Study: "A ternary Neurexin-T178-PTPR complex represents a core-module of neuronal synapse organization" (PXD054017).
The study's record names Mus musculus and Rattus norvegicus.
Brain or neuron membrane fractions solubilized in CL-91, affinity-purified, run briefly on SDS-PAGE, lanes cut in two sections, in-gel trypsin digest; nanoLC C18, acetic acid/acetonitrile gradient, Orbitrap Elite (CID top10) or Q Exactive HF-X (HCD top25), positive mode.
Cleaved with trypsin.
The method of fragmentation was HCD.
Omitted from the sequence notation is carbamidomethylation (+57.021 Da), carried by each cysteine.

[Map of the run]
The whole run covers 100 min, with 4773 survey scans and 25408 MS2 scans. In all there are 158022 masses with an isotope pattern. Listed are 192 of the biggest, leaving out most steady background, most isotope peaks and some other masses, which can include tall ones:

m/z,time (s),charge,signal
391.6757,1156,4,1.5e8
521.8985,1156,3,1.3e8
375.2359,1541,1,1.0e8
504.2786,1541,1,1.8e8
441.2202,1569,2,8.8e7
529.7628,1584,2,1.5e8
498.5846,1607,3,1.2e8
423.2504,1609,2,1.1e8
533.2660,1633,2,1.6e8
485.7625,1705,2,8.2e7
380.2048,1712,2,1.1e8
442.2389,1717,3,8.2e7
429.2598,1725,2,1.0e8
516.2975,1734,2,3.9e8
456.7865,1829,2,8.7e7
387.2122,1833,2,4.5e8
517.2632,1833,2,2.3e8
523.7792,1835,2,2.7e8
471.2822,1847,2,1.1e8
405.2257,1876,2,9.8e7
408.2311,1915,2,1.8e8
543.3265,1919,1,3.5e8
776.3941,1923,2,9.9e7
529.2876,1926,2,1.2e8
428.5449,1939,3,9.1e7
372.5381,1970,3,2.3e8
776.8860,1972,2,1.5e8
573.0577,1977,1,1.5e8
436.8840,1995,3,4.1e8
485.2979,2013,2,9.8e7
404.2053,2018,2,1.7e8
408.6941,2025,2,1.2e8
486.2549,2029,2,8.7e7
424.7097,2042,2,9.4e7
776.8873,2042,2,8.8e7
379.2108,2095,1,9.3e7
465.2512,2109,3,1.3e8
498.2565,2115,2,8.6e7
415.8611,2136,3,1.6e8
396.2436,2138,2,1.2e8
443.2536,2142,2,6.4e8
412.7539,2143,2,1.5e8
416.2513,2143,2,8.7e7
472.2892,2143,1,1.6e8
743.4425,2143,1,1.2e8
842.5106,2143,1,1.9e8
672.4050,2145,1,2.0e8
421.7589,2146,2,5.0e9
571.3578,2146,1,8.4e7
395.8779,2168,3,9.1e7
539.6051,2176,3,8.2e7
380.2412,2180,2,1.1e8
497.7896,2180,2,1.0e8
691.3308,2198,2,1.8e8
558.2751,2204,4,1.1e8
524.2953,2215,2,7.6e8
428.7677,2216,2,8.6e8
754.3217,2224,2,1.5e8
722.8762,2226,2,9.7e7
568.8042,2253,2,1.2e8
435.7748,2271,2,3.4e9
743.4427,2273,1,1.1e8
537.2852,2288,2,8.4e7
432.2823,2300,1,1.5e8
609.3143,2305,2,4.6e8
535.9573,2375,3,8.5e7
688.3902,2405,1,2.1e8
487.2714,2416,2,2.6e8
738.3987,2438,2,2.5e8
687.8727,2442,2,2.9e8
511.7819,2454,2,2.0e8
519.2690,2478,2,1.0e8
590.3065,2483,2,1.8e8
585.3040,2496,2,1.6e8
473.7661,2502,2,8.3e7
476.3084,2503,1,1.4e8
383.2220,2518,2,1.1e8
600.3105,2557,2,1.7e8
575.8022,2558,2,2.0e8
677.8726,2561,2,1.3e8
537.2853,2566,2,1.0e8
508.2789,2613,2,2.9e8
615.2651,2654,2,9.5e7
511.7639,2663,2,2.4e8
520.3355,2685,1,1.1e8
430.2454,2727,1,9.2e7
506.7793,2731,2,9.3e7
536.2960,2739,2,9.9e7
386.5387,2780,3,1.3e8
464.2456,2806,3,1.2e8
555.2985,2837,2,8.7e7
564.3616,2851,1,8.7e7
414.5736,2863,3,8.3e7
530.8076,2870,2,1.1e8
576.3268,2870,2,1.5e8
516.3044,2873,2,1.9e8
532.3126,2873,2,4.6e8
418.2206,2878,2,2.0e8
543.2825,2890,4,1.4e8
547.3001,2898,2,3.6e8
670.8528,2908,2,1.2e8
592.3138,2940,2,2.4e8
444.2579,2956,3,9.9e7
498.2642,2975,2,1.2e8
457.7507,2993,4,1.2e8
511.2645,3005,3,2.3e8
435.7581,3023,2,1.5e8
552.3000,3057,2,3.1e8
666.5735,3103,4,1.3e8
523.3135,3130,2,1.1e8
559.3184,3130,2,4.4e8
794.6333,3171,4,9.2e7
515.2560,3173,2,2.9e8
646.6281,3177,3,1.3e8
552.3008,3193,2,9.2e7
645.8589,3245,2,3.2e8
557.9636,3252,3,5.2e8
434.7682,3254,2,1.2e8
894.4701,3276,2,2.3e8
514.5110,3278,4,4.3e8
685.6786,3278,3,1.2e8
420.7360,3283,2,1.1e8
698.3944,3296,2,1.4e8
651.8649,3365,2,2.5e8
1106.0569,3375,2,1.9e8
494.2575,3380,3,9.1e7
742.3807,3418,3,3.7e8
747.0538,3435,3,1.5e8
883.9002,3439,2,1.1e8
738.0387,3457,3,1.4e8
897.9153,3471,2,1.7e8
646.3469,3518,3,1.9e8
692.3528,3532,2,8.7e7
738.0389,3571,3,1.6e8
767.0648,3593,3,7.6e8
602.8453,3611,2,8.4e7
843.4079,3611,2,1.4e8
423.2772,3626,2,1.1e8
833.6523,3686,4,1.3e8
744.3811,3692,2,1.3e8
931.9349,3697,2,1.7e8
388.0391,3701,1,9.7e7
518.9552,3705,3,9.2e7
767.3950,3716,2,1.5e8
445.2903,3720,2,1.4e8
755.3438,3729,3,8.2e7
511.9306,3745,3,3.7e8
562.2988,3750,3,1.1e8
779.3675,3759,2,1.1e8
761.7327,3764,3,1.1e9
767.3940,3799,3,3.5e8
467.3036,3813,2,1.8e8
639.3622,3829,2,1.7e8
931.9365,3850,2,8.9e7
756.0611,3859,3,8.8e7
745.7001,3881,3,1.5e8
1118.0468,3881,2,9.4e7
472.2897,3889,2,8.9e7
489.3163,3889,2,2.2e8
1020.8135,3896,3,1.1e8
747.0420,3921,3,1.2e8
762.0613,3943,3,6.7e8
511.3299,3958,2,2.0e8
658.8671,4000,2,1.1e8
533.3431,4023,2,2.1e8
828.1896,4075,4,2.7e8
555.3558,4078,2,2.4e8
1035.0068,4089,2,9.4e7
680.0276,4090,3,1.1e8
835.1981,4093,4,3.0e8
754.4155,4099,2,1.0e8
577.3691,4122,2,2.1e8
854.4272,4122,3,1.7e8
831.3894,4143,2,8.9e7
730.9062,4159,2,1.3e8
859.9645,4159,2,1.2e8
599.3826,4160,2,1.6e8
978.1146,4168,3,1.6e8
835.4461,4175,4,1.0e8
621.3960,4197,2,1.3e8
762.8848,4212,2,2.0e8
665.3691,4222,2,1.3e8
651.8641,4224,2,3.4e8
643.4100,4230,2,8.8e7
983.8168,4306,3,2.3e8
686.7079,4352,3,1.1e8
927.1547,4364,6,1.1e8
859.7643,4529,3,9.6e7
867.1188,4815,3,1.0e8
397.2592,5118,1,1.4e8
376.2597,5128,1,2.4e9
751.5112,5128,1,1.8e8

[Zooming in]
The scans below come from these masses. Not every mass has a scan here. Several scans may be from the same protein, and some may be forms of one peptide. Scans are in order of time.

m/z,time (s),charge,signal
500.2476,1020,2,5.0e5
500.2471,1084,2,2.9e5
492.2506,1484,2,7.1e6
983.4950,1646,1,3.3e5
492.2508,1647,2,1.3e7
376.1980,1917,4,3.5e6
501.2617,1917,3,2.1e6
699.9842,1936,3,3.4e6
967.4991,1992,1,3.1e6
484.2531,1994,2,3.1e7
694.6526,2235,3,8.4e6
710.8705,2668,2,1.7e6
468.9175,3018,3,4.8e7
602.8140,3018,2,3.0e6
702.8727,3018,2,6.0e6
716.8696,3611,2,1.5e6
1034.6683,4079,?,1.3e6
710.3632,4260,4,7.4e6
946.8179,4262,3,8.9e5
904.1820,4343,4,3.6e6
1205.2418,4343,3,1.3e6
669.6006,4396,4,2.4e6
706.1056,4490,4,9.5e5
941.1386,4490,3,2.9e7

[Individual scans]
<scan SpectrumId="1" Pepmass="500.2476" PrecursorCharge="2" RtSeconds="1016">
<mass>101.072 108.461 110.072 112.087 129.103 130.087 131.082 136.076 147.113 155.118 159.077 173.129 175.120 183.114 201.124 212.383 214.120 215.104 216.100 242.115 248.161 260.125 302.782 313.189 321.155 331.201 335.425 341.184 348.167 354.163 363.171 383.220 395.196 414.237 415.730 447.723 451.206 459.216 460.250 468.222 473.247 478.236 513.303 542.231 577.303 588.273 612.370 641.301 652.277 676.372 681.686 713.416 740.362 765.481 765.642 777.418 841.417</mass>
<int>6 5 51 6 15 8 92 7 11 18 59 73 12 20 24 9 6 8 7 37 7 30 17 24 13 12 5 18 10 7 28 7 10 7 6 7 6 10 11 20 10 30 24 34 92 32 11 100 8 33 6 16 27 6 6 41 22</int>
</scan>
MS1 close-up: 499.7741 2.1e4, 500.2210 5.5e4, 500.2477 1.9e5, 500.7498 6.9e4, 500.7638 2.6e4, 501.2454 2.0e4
Best match: SATVVM[Oxidation]M[Oxidation]TK (confidence 99%)
Peak annotations:
129.103: y1-H2O
130.087: y1-NH3
131.082: a2
147.113: y1
159.077: b2
242.115: b3-H2O
248.161: y2
260.125: b3
321.155: y5^2
331.201: y3-CH4SO
341.184: b4-H2O
395.196: y3
447.723: y8-H2O^2
478.236: y4-CH4SO
542.231: y4
577.303: y5-CH4SO
641.301: y5
676.372: y6-CH4SO
740.362: y6
777.418: y7-CH4SO
841.417: y7

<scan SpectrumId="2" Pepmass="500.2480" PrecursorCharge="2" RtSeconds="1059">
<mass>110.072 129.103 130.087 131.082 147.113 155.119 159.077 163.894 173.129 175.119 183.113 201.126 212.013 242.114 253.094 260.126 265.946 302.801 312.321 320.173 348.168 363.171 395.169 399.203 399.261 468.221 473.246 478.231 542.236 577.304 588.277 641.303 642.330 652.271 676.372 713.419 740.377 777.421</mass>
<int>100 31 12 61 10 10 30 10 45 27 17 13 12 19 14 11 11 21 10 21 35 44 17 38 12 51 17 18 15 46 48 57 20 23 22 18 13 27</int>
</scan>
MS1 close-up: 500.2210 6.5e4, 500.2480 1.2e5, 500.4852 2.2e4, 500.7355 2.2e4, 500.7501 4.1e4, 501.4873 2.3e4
The same precursor as scan 1. The peaks in common include that scan's b2, b3, y1, y4, y5 and y6.
Best match: SATVVM[Oxidation]M[Oxidation]TK (confidence 99%)
Peak annotations:
129.103: y1-H2O
130.087: y1-NH3
131.082: a2
147.113: y1
159.077: b2
242.114: b3-H2O
260.126: b3
542.236: y4
577.304: y5-CH4SO
641.303: y5
676.372: y6-CH4SO
740.377: y6
777.421: y7-CH4SO

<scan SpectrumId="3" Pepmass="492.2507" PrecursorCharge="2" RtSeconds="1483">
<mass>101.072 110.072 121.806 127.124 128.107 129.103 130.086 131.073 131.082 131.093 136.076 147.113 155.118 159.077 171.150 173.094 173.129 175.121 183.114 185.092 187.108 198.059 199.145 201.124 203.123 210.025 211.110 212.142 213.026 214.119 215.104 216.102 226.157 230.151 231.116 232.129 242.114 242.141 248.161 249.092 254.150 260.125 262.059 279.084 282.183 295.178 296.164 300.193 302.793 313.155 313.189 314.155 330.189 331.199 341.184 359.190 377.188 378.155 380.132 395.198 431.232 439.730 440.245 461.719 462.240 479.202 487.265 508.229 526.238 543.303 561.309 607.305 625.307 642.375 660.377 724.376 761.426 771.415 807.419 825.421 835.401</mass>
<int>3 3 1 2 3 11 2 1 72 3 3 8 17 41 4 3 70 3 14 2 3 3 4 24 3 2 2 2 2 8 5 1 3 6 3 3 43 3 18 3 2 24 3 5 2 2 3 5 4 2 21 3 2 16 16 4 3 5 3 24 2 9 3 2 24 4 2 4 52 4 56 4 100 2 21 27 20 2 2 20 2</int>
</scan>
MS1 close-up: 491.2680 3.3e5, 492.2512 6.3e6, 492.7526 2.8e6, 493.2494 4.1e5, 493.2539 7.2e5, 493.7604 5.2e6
Compared with scan 1, this peptide measures about 15.99 Da lighter. The peaks in common include scan 1's b2, b3, y1, y2 and y3. Shifted by that mass, divided by the ion's charge: scan 1's y4 to 526.238, y5 to 625.307, y5^2 to 313.155, y6 to 724.376, y7 to 825.421.
Best match: SATVVMM[Oxidation]TK (confidence 99%)
Peak annotations:
129.103: y1-H2O
130.086: y1-NH3
131.082: a2
147.113: y1
159.077: b2
171.150: int(VV-CO)
173.094: int(AT)
173.129: int(TV-CO)
183.114: int(TV-H2O)
199.145: int(VV)
201.124: int(TV)
203.123: int(VM-CO)
230.151: y2-H2O
231.116: int(VM)
232.129: a3
242.114: b3-H2O
248.161: y2
249.092: int(M[Oxidation]T)
260.125: b3
279.084: int(MM[Oxidation])
282.183: int(TVV-H2O)
300.193: int(TVV)
313.155: y5^2
331.199: a4
341.184: b4-H2O
359.190: b4
377.188: y3-H2O
378.155: int(VMM[Oxidation])
380.132: int(MM[Oxidation]T)
395.198: y3
431.232: int(TVVM)
439.730: y8-H2O^2
462.240: y4-CH4SO
479.202: int(VMM[Oxidation]T)
508.229: y4-H2O
526.238: y4
561.309: y5-CH4SO
625.307: y5
660.377: y6-CH4SO
724.376: y6
761.426: y7-CH4SO
807.419: y7-H2O
825.421: y7

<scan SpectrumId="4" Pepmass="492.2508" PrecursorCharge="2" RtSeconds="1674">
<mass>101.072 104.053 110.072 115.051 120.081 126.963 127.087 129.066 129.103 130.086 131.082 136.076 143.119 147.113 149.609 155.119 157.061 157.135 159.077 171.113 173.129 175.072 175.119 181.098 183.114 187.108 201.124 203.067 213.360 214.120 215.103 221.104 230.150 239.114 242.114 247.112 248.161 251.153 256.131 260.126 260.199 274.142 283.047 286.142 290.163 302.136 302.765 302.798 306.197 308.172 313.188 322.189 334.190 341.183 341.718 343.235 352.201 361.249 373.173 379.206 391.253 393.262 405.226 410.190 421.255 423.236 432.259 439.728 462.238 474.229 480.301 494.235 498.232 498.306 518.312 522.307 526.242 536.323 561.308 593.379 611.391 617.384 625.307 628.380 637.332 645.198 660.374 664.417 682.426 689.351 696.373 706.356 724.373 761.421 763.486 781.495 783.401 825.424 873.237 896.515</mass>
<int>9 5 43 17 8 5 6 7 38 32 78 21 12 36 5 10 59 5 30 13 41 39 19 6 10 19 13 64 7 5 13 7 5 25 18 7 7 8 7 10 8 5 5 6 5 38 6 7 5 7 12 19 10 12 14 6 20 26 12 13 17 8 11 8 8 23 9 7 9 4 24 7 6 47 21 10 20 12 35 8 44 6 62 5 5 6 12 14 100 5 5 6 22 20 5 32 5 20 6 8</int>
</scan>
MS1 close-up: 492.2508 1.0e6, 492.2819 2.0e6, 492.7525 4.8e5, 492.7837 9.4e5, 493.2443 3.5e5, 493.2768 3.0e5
Same precursor as scan 3, but 3 min later. A modification may sit on another residue here, which would move the fragments between the two sites. Recurring here: scan 3's b2, b3, y1, y2, y4, y5, y6 and y7.
Best match: SATVVM[Oxidation]MTK (confidence 90%) or SATVVMM[Oxidation]TK (confidence 10%)
Same sequence; the site is what is uncertain.
Peak annotations (top candidate):
104.053: immonium M
129.103: y1-H2O
130.086: y1-NH3
131.082: a2
147.113: y1
159.077: b2
230.150: y2-H2O
242.114: b3-H2O
248.161: y2
260.126: b3
341.183: b4-H2O
379.206: y3
439.728: y8-H2O^2
462.238: y4-CH4SO
526.242: y4
561.308: y5-CH4SO
625.307: y5
660.374: y6-CH4SO
724.373: y6
761.421: y7-CH4SO
825.424: y7
Probably mixed in: SDVAIHTLK (2+, m/z 492.28): b2 203.067, y2 260.199, b3 302.136, y3 361.249, b4 373.173, y4 498.306, y5 611.391, y6 682.426, y7 781.495

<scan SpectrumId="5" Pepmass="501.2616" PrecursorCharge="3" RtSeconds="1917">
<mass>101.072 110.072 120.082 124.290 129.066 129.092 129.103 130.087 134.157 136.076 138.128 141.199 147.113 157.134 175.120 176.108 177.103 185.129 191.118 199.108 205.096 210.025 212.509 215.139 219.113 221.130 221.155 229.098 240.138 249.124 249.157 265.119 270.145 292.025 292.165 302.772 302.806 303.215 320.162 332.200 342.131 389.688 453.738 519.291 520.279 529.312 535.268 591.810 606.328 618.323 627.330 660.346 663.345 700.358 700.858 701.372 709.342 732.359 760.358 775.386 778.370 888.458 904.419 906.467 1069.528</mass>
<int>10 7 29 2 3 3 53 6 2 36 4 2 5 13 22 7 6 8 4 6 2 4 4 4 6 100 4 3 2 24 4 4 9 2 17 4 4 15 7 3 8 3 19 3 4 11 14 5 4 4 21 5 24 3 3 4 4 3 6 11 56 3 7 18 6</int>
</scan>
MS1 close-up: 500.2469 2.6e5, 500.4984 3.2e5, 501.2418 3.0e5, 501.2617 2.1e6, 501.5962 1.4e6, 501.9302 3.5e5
Best match: TFALYKN[Deamidated]GSSEKR (confidence 99%)
Peak annotations:
120.082: immonium F
136.076: immonium Y
157.134: int(AL-CO)
175.120: y1
185.129: int(AL)
191.118: int(FA-CO)
219.113: int(FA)
221.130: a2
249.124: b2
292.165: a3
303.215: y2
320.162: b3
332.200: int(FAL)
389.688: y7^2
453.738: y8^2
519.291: y4
520.279: int(LYKN[Deamidated])
535.268: y9^2
591.810: y10^2
606.328: y5
618.323: y11-H2O^2
627.330: y11^2
663.345: y6
700.858: y12^2
760.358: y7-H2O
778.370: y7
888.458: y8-H2O
906.467: y8
1069.528: y9

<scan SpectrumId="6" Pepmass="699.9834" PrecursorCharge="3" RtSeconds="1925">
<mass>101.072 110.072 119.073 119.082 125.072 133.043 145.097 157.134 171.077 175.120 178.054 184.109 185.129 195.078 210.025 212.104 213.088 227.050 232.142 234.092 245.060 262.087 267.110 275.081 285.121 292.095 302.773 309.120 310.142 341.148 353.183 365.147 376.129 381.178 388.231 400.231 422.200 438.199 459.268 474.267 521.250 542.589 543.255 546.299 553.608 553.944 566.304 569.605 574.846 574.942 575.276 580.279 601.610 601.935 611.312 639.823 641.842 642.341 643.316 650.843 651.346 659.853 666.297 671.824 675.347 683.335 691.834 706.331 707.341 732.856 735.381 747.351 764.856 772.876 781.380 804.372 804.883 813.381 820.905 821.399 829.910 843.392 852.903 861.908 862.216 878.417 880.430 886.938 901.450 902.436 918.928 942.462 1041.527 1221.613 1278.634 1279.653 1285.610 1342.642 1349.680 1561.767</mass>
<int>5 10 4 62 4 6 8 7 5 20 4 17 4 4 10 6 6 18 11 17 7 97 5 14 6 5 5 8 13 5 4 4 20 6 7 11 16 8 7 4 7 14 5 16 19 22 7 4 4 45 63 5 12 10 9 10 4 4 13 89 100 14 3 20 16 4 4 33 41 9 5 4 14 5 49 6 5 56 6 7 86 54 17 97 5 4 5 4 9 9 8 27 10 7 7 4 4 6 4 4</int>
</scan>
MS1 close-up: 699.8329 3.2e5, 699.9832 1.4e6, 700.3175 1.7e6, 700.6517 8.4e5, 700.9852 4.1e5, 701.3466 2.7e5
Best match: TCNPPDAGPM[Oxidation]VVHCSAGVGR (confidence 99%)
Peak annotations:
110.072: immonium H
133.043: immonium C(cam)
175.120: y1
232.142: y2
234.092: a2
262.087: b2
310.142: int(PPD)
341.148: int(PDAG)
376.129: b3
381.178: int(PPDA)
388.231: y4
422.200: y8^2
438.199: int(PPDAG)
459.268: y5
546.299: y6
574.942: y17^3
575.276: y17^3 M+1
611.312: y12-CH4SO^2
639.823: y13-CH4SO^2
643.316: y12^2
666.297: y19^3
671.824: y13^2
675.347: y14-CH4SO^2
706.331: y7
707.341: y14^2
732.856: y15-CH4SO^2
764.856: y15^2
781.380: y16-CH4SO^2
804.372: y16-H2O^2
813.381: y16^2
829.910: y17-CH4SO^2
843.392: y8
852.903: y17-H2O^2
861.908: y17^2
918.928: y18^2
942.462: y9
1041.527: y10
1221.613: y12-CH4SO
1278.634: y13-CH4SO
1285.610: y12
1342.642: y13
1349.680: y14-CH4SO
1561.767: y16-CH4SO

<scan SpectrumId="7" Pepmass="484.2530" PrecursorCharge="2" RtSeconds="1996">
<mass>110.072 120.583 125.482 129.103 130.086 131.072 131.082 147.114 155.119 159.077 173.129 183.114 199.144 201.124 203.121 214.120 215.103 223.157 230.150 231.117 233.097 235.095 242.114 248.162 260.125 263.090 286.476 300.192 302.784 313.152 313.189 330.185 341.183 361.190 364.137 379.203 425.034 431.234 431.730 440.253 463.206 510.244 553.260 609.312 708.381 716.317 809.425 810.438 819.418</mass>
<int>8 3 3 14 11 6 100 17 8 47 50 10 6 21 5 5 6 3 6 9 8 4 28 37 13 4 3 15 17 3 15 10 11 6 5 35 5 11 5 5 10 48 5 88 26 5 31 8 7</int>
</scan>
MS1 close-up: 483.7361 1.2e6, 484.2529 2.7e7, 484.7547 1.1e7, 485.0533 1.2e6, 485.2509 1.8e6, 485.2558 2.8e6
Relative to scan 3, this peptide measures about 16.00 Da lighter. Shared peaks include scan 3's b2, b3, y1 and y2. Shifted by that mass: scan 3's y3 to 379.203, y4 to 510.244, y5 to 609.312, y6 to 708.381, y7 to 809.425.
Best match: SATVVMMTK (confidence 99%)
Peak annotations:
129.103: y1-H2O
130.086: y1-NH3
131.082: a2
147.114: y1
159.077: b2
173.129: int(TV-CO)
183.114: int(TV-H2O)
199.144: int(VV)
201.124: int(TV)
203.121: int(VM-CO)
230.150: y2-H2O
231.117: int(VM)
233.097: int(MT)
235.095: int(MM-CO)
242.114: b3-H2O
248.162: y2
260.125: b3
263.090: int(MM)
300.192: int(TVV)
330.185: int(VVM)
341.183: b4-H2O
361.190: y3-H2O
364.137: int(MMT)
379.203: y3
431.234: int(TVVM)
431.730: y8-H2O^2
440.253: b5-H2O
463.206: int(VMMT)
510.244: y4
609.312: y5
708.381: y6
809.425: y7

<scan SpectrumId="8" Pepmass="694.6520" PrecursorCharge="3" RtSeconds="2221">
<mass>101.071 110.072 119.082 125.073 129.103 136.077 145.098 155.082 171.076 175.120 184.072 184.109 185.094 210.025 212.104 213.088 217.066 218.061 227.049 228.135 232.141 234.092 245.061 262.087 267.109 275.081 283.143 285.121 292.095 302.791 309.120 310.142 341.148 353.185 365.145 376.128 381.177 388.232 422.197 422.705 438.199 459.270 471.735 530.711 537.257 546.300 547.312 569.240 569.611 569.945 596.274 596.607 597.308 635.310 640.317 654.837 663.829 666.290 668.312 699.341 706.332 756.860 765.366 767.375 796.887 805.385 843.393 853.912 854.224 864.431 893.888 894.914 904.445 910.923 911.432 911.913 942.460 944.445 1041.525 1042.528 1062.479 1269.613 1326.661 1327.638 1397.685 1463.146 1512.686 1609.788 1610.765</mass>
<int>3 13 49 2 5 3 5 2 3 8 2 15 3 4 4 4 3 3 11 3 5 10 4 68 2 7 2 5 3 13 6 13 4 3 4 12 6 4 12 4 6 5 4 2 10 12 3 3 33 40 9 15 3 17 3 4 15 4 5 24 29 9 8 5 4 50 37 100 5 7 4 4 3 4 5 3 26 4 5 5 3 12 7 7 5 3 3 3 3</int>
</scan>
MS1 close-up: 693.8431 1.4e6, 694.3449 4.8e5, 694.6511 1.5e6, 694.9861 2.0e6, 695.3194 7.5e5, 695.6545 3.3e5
Against scan 6, this peptide measures about 15.99 Da lighter. Recurring here: that scan's y4, y5, y6, y7, y8, y8^2, y9 and y10. Moved by the same mass, divided by the ion's charge: scan 6's y12 to 1269.613, y12^2 to 635.310, y13 to 1326.661, y13^2 to 663.829, y14^2 to 699.341.
Best match: TCNPPDAGPMVVHCSAGVGR (confidence 99%)
Peak annotations:
110.072: immonium H
155.082: int(GP)
175.120: y1
184.109: int(NP-CO)
185.094: int(PD-CO)
212.104: int(NP)
213.088: int(PD)
228.135: int(AGV)
232.141: y2
234.092: a2
262.087: b2
275.081: int(CN)
310.142: int(PPD)
341.148: int(PDAG)
376.128: b3
381.177: int(PPDA)
388.232: y4
422.197: y8^2
438.199: int(PPDAG)
459.270: y5
471.735: y9^2
546.300: y6
569.240: int(PDAGPM)
569.611: y17^3
569.945: y17^3 M+1
635.310: y12^2
663.829: y13^2
699.341: y14^2
706.332: y7
756.860: y15^2
805.385: y16^2
843.393: y8
853.912: y17^2
910.923: y18^2
911.432: y18^2 M+1
942.460: y9
1041.525: y10
1042.528: y10 M+1
1269.613: y12
1326.661: y13
1397.685: y14
1512.686: y15
1609.788: y16

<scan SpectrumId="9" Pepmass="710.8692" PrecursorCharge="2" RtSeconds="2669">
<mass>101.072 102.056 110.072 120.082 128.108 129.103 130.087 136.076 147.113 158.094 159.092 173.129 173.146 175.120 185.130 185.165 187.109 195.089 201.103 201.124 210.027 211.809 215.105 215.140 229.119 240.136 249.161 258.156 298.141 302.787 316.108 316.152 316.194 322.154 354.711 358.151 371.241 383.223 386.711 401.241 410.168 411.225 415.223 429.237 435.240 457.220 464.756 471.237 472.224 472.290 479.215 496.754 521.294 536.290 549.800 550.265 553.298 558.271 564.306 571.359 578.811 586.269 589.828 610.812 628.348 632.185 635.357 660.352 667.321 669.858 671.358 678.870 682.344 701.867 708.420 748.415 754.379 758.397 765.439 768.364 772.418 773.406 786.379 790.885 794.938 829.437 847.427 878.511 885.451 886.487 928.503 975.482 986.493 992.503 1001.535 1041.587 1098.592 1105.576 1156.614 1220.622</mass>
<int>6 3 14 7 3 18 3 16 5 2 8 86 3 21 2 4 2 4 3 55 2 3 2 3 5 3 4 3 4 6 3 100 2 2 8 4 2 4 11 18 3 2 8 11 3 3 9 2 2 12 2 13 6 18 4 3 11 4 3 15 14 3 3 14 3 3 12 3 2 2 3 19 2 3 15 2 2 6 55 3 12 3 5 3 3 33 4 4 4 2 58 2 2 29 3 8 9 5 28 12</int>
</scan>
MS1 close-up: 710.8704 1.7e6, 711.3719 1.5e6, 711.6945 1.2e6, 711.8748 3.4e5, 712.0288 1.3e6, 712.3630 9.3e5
Best match: TVDIYGHVTLM[Oxidation]R (confidence 99%)
Peak annotations:
110.072: immonium H
136.076: immonium Y
158.094: y1-NH3
173.129: a2
175.120: y1
187.109: int(VD-CO)
195.089: int(GH)
201.124: b2
215.105: int(VD)
215.140: int(TL)
229.119: int(DI)
258.156: y2-CH4SO
298.141: b3-H2O
316.152: b3
322.154: y2
354.711: y6-CH4SO^2
358.151: int(YGH)
371.241: y3-CH4SO
383.223: y7-CH4SO^2
386.711: y6^2
401.241: a4
411.225: b4-H2O
415.223: y7^2
429.237: b4
435.240: y3
457.220: int(YGHV)
464.756: y8-CH4SO^2
471.237: int(IYGH)
472.290: y4-CH4SO
496.754: y8^2
521.294: y9-CH4SO^2
536.290: y4
553.298: y9^2
571.359: y5-CH4SO
578.811: y10-CH4SO^2
610.812: y10^2
628.348: y11-CH4SO^2
635.357: y5
660.352: y11^2
678.870: parent-CH4SO^2
701.867: parent-H2O^2
708.420: y6-CH4SO
765.439: y7-CH4SO
768.364: b7-H2O
772.418: y6
786.379: b7
829.437: y7
885.451: b8
928.503: y8-CH4SO
975.482: y8-NH3
986.493: b9
992.503: y8
1041.587: y9-CH4SO
1156.614: y10-CH4SO
1220.622: y10

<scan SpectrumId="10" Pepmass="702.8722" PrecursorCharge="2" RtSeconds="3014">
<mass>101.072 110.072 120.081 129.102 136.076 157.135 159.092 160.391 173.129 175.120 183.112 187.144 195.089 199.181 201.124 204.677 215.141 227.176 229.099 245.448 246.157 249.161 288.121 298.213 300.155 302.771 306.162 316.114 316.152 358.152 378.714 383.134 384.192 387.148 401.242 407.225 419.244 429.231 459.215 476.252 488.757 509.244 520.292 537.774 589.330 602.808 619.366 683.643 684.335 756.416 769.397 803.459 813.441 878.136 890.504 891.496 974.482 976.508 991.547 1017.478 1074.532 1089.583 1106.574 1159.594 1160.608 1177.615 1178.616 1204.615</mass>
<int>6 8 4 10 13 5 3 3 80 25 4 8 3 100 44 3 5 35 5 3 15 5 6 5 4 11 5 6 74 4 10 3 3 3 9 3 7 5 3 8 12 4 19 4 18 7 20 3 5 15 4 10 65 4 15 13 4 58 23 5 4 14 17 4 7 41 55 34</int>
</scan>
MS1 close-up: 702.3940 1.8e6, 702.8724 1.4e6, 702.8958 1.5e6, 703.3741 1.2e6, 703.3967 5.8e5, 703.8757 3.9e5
Against scan 9, this peptide measures about 15.99 Da lighter. The peaks in common include that scan's b2, b3, b4 and y1. Shifted by that mass: scan 9's y2 to 306.162, y3 to 419.244, y4 to 520.292, y5 to 619.366, y6 to 756.416.
Best match: TVDIYGHVTLMR (confidence 99%)
Peak annotations:
110.072: immonium H
136.076: immonium Y
173.129: a2
175.120: y1
183.112: b2-H2O
187.144: int(TL-CO)
195.089: int(GH)
201.124: b2
215.141: int(TL)
306.162: y2
316.152: b3
358.152: int(YGH)
378.714: y6^2
401.242: a4
407.225: y7^2
419.244: y3
429.231: b4
488.757: y8^2
520.292: y4
602.808: y10^2
619.366: y5
756.416: y6
813.441: y7
976.508: y8
1089.583: y9
1204.615: y10
Probably mixed in: LIADTSTIITEAR (2+, m/z 702.39): b2 227.176, y2 246.157, b3 298.213, y5 589.330, y7 803.459, y9 991.547, y10 1106.574, y11 1177.615

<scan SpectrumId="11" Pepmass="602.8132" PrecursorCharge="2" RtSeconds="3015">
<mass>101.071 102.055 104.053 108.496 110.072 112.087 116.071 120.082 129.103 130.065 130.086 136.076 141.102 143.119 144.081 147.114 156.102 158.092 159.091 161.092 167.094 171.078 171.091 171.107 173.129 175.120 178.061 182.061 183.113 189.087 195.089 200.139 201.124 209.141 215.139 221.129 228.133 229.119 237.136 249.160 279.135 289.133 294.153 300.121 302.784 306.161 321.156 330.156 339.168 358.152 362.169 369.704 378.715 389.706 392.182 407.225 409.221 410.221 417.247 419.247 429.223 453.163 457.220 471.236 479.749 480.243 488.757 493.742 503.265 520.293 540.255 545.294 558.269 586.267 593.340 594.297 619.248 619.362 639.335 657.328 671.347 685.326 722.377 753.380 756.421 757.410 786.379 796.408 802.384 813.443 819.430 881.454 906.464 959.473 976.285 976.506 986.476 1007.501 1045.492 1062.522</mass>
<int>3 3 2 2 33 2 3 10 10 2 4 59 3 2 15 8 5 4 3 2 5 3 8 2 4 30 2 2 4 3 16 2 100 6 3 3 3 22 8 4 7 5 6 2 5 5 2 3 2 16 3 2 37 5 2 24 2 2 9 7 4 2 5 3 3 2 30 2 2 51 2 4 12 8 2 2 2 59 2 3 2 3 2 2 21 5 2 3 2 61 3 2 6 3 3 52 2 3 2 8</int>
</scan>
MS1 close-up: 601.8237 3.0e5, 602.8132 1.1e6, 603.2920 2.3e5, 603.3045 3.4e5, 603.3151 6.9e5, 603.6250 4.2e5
Relative to scan 10, the neutral mass is about 200.12 Da lighter. The two peak together, so the shorter may have broken off the longer in the ion source. The peaks in common include scan 10's y4, y5, y6, y6^2, y7, y7^2, y8 and y8^2. Moved by the same mass: scan 10's b4 to 229.119 (b2 here).
Best match: DIYGHVTLMR (confidence 99%)
Peak annotations:
104.053: immonium M
110.072: immonium H
112.087: immonium R-NH3
136.076: immonium Y
158.092: y1-NH3
167.094: int(GH-CO)
175.120: y1
195.089: int(GH)
201.124: a2
209.141: int(HV-CO)
215.139: int(TL)
229.119: b2
237.136: int(HV)
289.133: y2-NH3
306.161: y2
358.152: int(YGH)
378.715: y6^2
392.182: b3
407.225: y7^2
419.247: y3
457.220: int(YGHV)
471.236: int(IYGH)
479.749: y8-H2O^2
480.243: y8-NH3^2
488.757: y8^2
503.265: y4-NH3
520.293: y4
545.294: y9^2
558.269: a5
586.267: b5
594.297: parent-NH3^2
619.362: y5
756.421: y6
786.379: b7
813.443: y7
881.454: b8-H2O
959.473: y8-NH3
976.506: y8

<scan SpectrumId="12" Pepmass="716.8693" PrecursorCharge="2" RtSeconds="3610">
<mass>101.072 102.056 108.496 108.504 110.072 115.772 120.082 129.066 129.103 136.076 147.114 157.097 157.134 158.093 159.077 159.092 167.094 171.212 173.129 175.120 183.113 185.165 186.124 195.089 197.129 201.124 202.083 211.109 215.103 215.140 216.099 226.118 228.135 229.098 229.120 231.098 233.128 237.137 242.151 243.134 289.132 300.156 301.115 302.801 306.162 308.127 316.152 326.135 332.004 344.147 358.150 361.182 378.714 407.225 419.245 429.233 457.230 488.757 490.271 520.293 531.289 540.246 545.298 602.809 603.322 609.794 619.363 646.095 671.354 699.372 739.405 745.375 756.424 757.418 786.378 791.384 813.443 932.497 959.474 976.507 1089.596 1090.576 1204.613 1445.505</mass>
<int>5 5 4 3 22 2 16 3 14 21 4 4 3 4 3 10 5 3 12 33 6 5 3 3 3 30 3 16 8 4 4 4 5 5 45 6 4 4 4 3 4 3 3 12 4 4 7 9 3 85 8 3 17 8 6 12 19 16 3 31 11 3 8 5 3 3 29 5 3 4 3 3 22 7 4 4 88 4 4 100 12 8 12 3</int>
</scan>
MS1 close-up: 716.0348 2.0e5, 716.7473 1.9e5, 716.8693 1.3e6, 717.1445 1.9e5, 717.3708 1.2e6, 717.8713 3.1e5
Relative to scan 10, this peptide measures about 27.99 Da heavier. The peaks in common include scan 10's y6^2, y7, y7^2, y8, y8^2, y9, y10 and y10^2. Moved by the same mass: that scan's b2 to 229.120, b3 to 344.147, b4 to 457.230.
Best match: [Formyl]-TVDIYGHVTLMR (confidence 85%)
Peak annotations:
102.056: a1
110.072: immonium H
136.076: immonium Y
158.093: y1-NH3
167.094: int(GH-CO)
175.120: y1
195.089: int(GH)
197.129: int(TL-H2O)
201.124: a2
211.109: b2-H2O
215.103: int(VD)
215.140: int(TL)
229.120: b2
237.137: int(HV)
289.132: y2-NH3
306.162: y2
316.152: a3
326.135: b3-H2O
344.147: b3
358.150: int(YGH)
378.714: y6^2
407.225: y7^2
419.245: y3
429.233: a4
457.230: b4
488.757: y8^2
520.293: y4
545.298: y9^2
602.809: y10^2
619.363: y5
756.424: y6
813.443: y7
959.474: y8-NH3
976.507: y8
1089.596: y9
1204.613: y10

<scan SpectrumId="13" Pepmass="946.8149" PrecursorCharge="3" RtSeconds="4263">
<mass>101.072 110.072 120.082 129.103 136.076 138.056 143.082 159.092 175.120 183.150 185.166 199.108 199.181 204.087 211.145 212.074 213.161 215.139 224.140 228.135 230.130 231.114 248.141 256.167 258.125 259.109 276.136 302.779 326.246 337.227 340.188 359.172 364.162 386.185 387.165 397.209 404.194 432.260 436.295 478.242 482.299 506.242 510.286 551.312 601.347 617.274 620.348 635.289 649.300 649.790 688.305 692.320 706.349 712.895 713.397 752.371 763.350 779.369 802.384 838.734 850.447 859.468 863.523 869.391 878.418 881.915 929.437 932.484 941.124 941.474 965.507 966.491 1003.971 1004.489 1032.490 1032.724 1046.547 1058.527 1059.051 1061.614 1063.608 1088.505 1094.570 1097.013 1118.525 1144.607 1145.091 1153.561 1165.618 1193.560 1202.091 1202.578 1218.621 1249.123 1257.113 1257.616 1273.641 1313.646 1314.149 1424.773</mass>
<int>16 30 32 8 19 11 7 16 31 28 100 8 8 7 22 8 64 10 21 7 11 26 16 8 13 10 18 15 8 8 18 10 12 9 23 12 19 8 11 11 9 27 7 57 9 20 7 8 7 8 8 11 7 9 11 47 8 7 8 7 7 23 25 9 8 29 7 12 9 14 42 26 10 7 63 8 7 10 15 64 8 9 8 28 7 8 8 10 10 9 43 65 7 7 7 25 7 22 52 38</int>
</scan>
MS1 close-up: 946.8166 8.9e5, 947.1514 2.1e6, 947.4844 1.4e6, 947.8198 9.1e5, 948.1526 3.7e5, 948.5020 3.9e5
Best match: QFQFTAWPDHGVPEHPTPFLAFLR (confidence 90%)
Peak annotations:
101.072: a1
110.072: immonium H
120.082: immonium F
159.092: immonium W
175.120: y1
248.141: a2
258.125: b2-H2O
259.109: b2-NH3
276.136: b2
359.172: int(TAW)
364.162: int(PEH)
386.185: b3-H2O
387.165: b3-NH3
404.194: b3
432.260: y7^2
506.242: int(FTAW)
635.289: b5-NH3
649.300: b11-H2O^2
649.790: b11-NH3^2
712.895: y12^2
713.397: y12^2 M+1
850.447: y15-H2O^2
859.468: y15^2
863.523: y7
929.437: b16-NH3^2
941.124: parent-NH3^3
965.507: y17^2
1058.527: y18^2
1061.614: y9
1193.560: b21-H2O^2
1202.578: b21^2
1273.641: y22-NH3^2
1424.773: y12

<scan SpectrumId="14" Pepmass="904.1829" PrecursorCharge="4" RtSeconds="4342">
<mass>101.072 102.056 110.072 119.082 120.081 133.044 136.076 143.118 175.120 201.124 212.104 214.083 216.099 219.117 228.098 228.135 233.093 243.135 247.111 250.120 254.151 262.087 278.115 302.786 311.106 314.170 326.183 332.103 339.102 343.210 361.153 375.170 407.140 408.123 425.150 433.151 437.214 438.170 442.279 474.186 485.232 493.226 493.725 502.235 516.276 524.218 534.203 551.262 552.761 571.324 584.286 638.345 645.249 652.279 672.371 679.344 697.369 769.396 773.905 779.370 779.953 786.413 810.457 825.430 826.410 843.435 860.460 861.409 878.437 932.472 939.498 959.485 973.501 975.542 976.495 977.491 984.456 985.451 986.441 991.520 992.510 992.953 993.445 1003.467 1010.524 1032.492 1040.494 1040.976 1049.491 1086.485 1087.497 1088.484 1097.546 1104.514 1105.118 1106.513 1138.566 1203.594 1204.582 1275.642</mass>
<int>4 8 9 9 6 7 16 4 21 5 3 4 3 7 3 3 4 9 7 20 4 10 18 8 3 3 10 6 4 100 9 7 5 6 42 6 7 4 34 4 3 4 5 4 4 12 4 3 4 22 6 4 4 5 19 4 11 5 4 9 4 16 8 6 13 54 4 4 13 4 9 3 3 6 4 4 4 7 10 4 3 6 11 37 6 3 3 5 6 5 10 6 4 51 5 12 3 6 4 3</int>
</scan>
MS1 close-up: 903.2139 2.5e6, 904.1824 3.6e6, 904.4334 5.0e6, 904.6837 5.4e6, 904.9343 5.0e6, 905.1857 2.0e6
Best match: NYM[Oxidation]VQTEDQYIFIHDALLEAVTCGNTEVPAR (confidence 99%)
Peak annotations:
101.072: immonium Q
102.056: immonium E
110.072: immonium H
120.081: immonium F
133.044: immonium C(cam)
136.076: immonium Y
175.120: y1
201.124: int(VT)
216.099: int(NT)
219.117: int(M[Oxidation]V-CO)
228.135: int(VQ)
243.135: int(LE)
247.111: int(M[Oxidation]V)
250.120: a2
262.087: int(TC)
278.115: b2
311.106: int(YM[Oxidation])
314.170: int(LEA)
326.183: y3-NH3
332.103: int(CGN)
343.210: y3
361.153: b3-CH4SO
375.170: int(M[Oxidation]VQ)
407.140: b3-H2O
408.123: b3-NH3
425.150: b3
433.151: int(TCGN)
437.214: int(IHDA)
442.279: y4
474.186: int(QTED)
493.226: y9-H2O^2
493.725: y9-NH3^2
502.235: y9^2
524.218: b4
552.761: y10^2
571.324: y5
652.279: b5
672.371: y6
786.413: y7
825.430: y8-H2O
826.410: y8-NH3
843.435: y8
985.451: y9-H2O
986.441: y9-NH3
992.953: b16^2
1003.467: y9
1040.976: b17-NH3^2
1049.491: b17^2
1087.497: y10-NH3
1104.514: y10
1203.594: y11

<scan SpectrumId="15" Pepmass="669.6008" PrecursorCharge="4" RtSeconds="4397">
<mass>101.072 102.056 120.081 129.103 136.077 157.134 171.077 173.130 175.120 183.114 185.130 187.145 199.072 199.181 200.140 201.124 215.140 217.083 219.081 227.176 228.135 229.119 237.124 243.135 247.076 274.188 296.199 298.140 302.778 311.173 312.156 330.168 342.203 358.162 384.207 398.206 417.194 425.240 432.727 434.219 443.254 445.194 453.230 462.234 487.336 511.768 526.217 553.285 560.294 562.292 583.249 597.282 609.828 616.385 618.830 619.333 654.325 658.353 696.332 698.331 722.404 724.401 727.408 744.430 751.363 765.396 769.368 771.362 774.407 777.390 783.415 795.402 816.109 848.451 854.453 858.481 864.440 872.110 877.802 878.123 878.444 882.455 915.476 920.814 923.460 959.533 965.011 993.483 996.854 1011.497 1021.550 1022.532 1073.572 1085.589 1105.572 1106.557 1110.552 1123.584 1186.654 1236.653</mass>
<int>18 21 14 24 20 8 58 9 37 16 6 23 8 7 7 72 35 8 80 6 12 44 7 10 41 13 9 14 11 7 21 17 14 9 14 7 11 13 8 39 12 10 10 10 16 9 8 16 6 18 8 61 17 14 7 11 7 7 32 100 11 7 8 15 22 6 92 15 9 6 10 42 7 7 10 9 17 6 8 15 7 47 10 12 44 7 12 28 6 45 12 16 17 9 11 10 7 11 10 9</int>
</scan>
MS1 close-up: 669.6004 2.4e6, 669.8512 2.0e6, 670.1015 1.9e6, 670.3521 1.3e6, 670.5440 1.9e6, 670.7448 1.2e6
Best match: GTETHGLVQVTLLDTVELATYCVR (confidence 99%)
Peak annotations:
101.072: immonium Q
102.056: immonium E
136.077: immonium Y
157.134: int(LA-CO)
173.130: int(VT-CO)
175.120: y1
183.114: int(VT-H2O)
185.130: int(LA)
187.145: int(TL-CO)
199.072: int(DT-H2O)
199.181: int(LL-CO)
200.140: int(VQ-CO)
201.124: int(VT)
215.140: int(TL)
217.083: int(DT)
227.176: int(LL)
228.135: int(VQ)
229.119: int(LD)
243.135: int(EL)
274.188: y2
312.156: int(LDT-H2O)
330.168: int(LDT)
342.203: int(LLD)
398.206: b8^2
417.194: y3-NH3
432.727: y7-H2O^2
434.219: y3
443.254: int(TLLD)
445.194: int(DTVE)
453.230: b9-H2O^2
462.234: b9^2
511.768: b10^2
553.285: b11-H2O^2
562.292: b11^2
583.249: b6
597.282: y4
609.828: b12-H2O^2
618.830: b12^2
619.333: b12^2 M+1
696.332: b7
698.331: y5
751.363: y6-H2O
769.368: y6
774.407: b15-H2O^2
777.390: b8-H2O
783.415: b15^2
795.402: b8
864.440: y7-H2O
882.455: y7
923.460: b9
993.483: y8-H2O
1011.497: y8
1022.532: b10
1105.572: b11-H2O
1106.557: b11-NH3
1123.584: b11
1236.653: b12

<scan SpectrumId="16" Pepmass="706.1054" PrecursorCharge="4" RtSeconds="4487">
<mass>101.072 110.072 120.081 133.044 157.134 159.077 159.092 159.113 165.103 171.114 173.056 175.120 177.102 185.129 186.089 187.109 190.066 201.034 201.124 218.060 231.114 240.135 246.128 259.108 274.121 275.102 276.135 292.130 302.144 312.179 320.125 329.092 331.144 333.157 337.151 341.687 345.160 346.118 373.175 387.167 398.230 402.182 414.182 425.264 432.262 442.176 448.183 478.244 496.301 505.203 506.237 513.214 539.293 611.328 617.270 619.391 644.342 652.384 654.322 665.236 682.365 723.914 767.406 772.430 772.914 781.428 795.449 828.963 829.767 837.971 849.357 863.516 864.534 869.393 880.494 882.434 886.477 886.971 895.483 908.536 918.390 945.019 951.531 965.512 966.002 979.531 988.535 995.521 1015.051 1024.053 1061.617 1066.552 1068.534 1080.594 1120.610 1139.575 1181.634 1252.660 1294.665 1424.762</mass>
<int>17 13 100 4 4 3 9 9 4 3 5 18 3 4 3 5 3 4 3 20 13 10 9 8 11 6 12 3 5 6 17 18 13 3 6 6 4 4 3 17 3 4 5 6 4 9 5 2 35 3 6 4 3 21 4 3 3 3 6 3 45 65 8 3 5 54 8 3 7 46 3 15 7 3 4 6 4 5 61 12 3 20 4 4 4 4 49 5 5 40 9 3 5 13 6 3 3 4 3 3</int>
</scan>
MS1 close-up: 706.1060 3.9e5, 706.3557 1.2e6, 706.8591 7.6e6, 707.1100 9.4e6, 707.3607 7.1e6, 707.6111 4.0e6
Against scan 13, the neutral mass is about 17.03 Da lighter. Shared peaks include that scan's y1, y7, y7^2, y9, y12 and y17^2. Moved by the same mass: scan 13's b2 to 259.108, b3 to 387.167.
Best match: [Gln->pyro-Glu]-QFQFTAWPDHGVPEHPTPFLAFLR (confidence 90%)
Peak annotations:
101.072: immonium Q
110.072: immonium H
120.081: immonium F
159.092: immonium W
175.120: y1
231.114: a2
259.108: b2
387.167: b3
432.262: y7^2
506.237: int(PDHGV)
617.270: b5-H2O
619.391: y5
863.516: y7
965.512: y17^2
1061.617: y9
1424.762: y12

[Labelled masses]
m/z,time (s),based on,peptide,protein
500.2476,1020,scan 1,SATVVM[Oxidation]M[Oxidation]TK,Ptprd
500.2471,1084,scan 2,SATVVM[Oxidation]M[Oxidation]TK,Ptprd
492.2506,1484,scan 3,SATVVMM[Oxidation]TK,Ptprd
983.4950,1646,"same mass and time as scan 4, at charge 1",SATVVM[Oxidation]MTK (site uncertain),Ptprd
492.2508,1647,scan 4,SATVVM[Oxidation]MTK (site uncertain),Ptprd
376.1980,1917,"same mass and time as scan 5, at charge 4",TFALYKN[Deamidated]GSSEKR,Ptprd
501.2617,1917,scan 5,TFALYKN[Deamidated]GSSEKR,Ptprd
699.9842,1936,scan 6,TCNPPDAGPM[Oxidation]VVHCSAGVGR,Ptprd
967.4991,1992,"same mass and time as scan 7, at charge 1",SATVVMMTK,Ptprd
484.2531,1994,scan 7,SATVVMMTK,Ptprd
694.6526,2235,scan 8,TCNPPDAGPMVVHCSAGVGR,Ptprd
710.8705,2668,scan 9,TVDIYGHVTLM[Oxidation]R,Ptprd
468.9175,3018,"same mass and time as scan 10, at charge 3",TVDIYGHVTLMR,Ptprd
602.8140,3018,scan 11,DIYGHVTLMR,Ptprd
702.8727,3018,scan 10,TVDIYGHVTLMR,Ptprd
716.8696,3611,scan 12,[Formyl]-TVDIYGHVTLMR,Ptprd
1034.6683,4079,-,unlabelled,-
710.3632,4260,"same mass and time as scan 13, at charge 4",QFQFTAWPDHGVPEHPTPFLAFLR,Ptprd
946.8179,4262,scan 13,QFQFTAWPDHGVPEHPTPFLAFLR,Ptprd
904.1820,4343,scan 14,NYM[Oxidation]VQTEDQYIFIHDALLEAVTCGNTEVPAR,Ptprd
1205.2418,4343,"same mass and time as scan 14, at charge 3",NYM[Oxidation]VQTEDQYIFIHDALLEAVTCGNTEVPAR,Ptprd
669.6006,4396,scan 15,GTETHGLVQVTLLDTVELATYCVR,Ptprd
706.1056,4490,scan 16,[Gln->pyro-Glu]-QFQFTAWPDHGVPEHPTPFLAFLR,Ptprd
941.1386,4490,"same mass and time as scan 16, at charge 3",[Gln->pyro-Glu]-QFQFTAWPDHGVPEHPTPFLAFLR,Ptprd

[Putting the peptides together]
- Scans 1, 2, 3, 4, 5, 6, 7, 8, 9, 10, 11, 12, 13, 14, 15 and 16: 8 peptides of Receptor-type tyrosine-protein phosphatase delta (Ptprd, Q64487, Mus musculus). These scans cover residues 1448-1456, 1473-1509, 1513-1536, 1540-1559, 1578-1589 and 1593-1623 of its 1912 residues.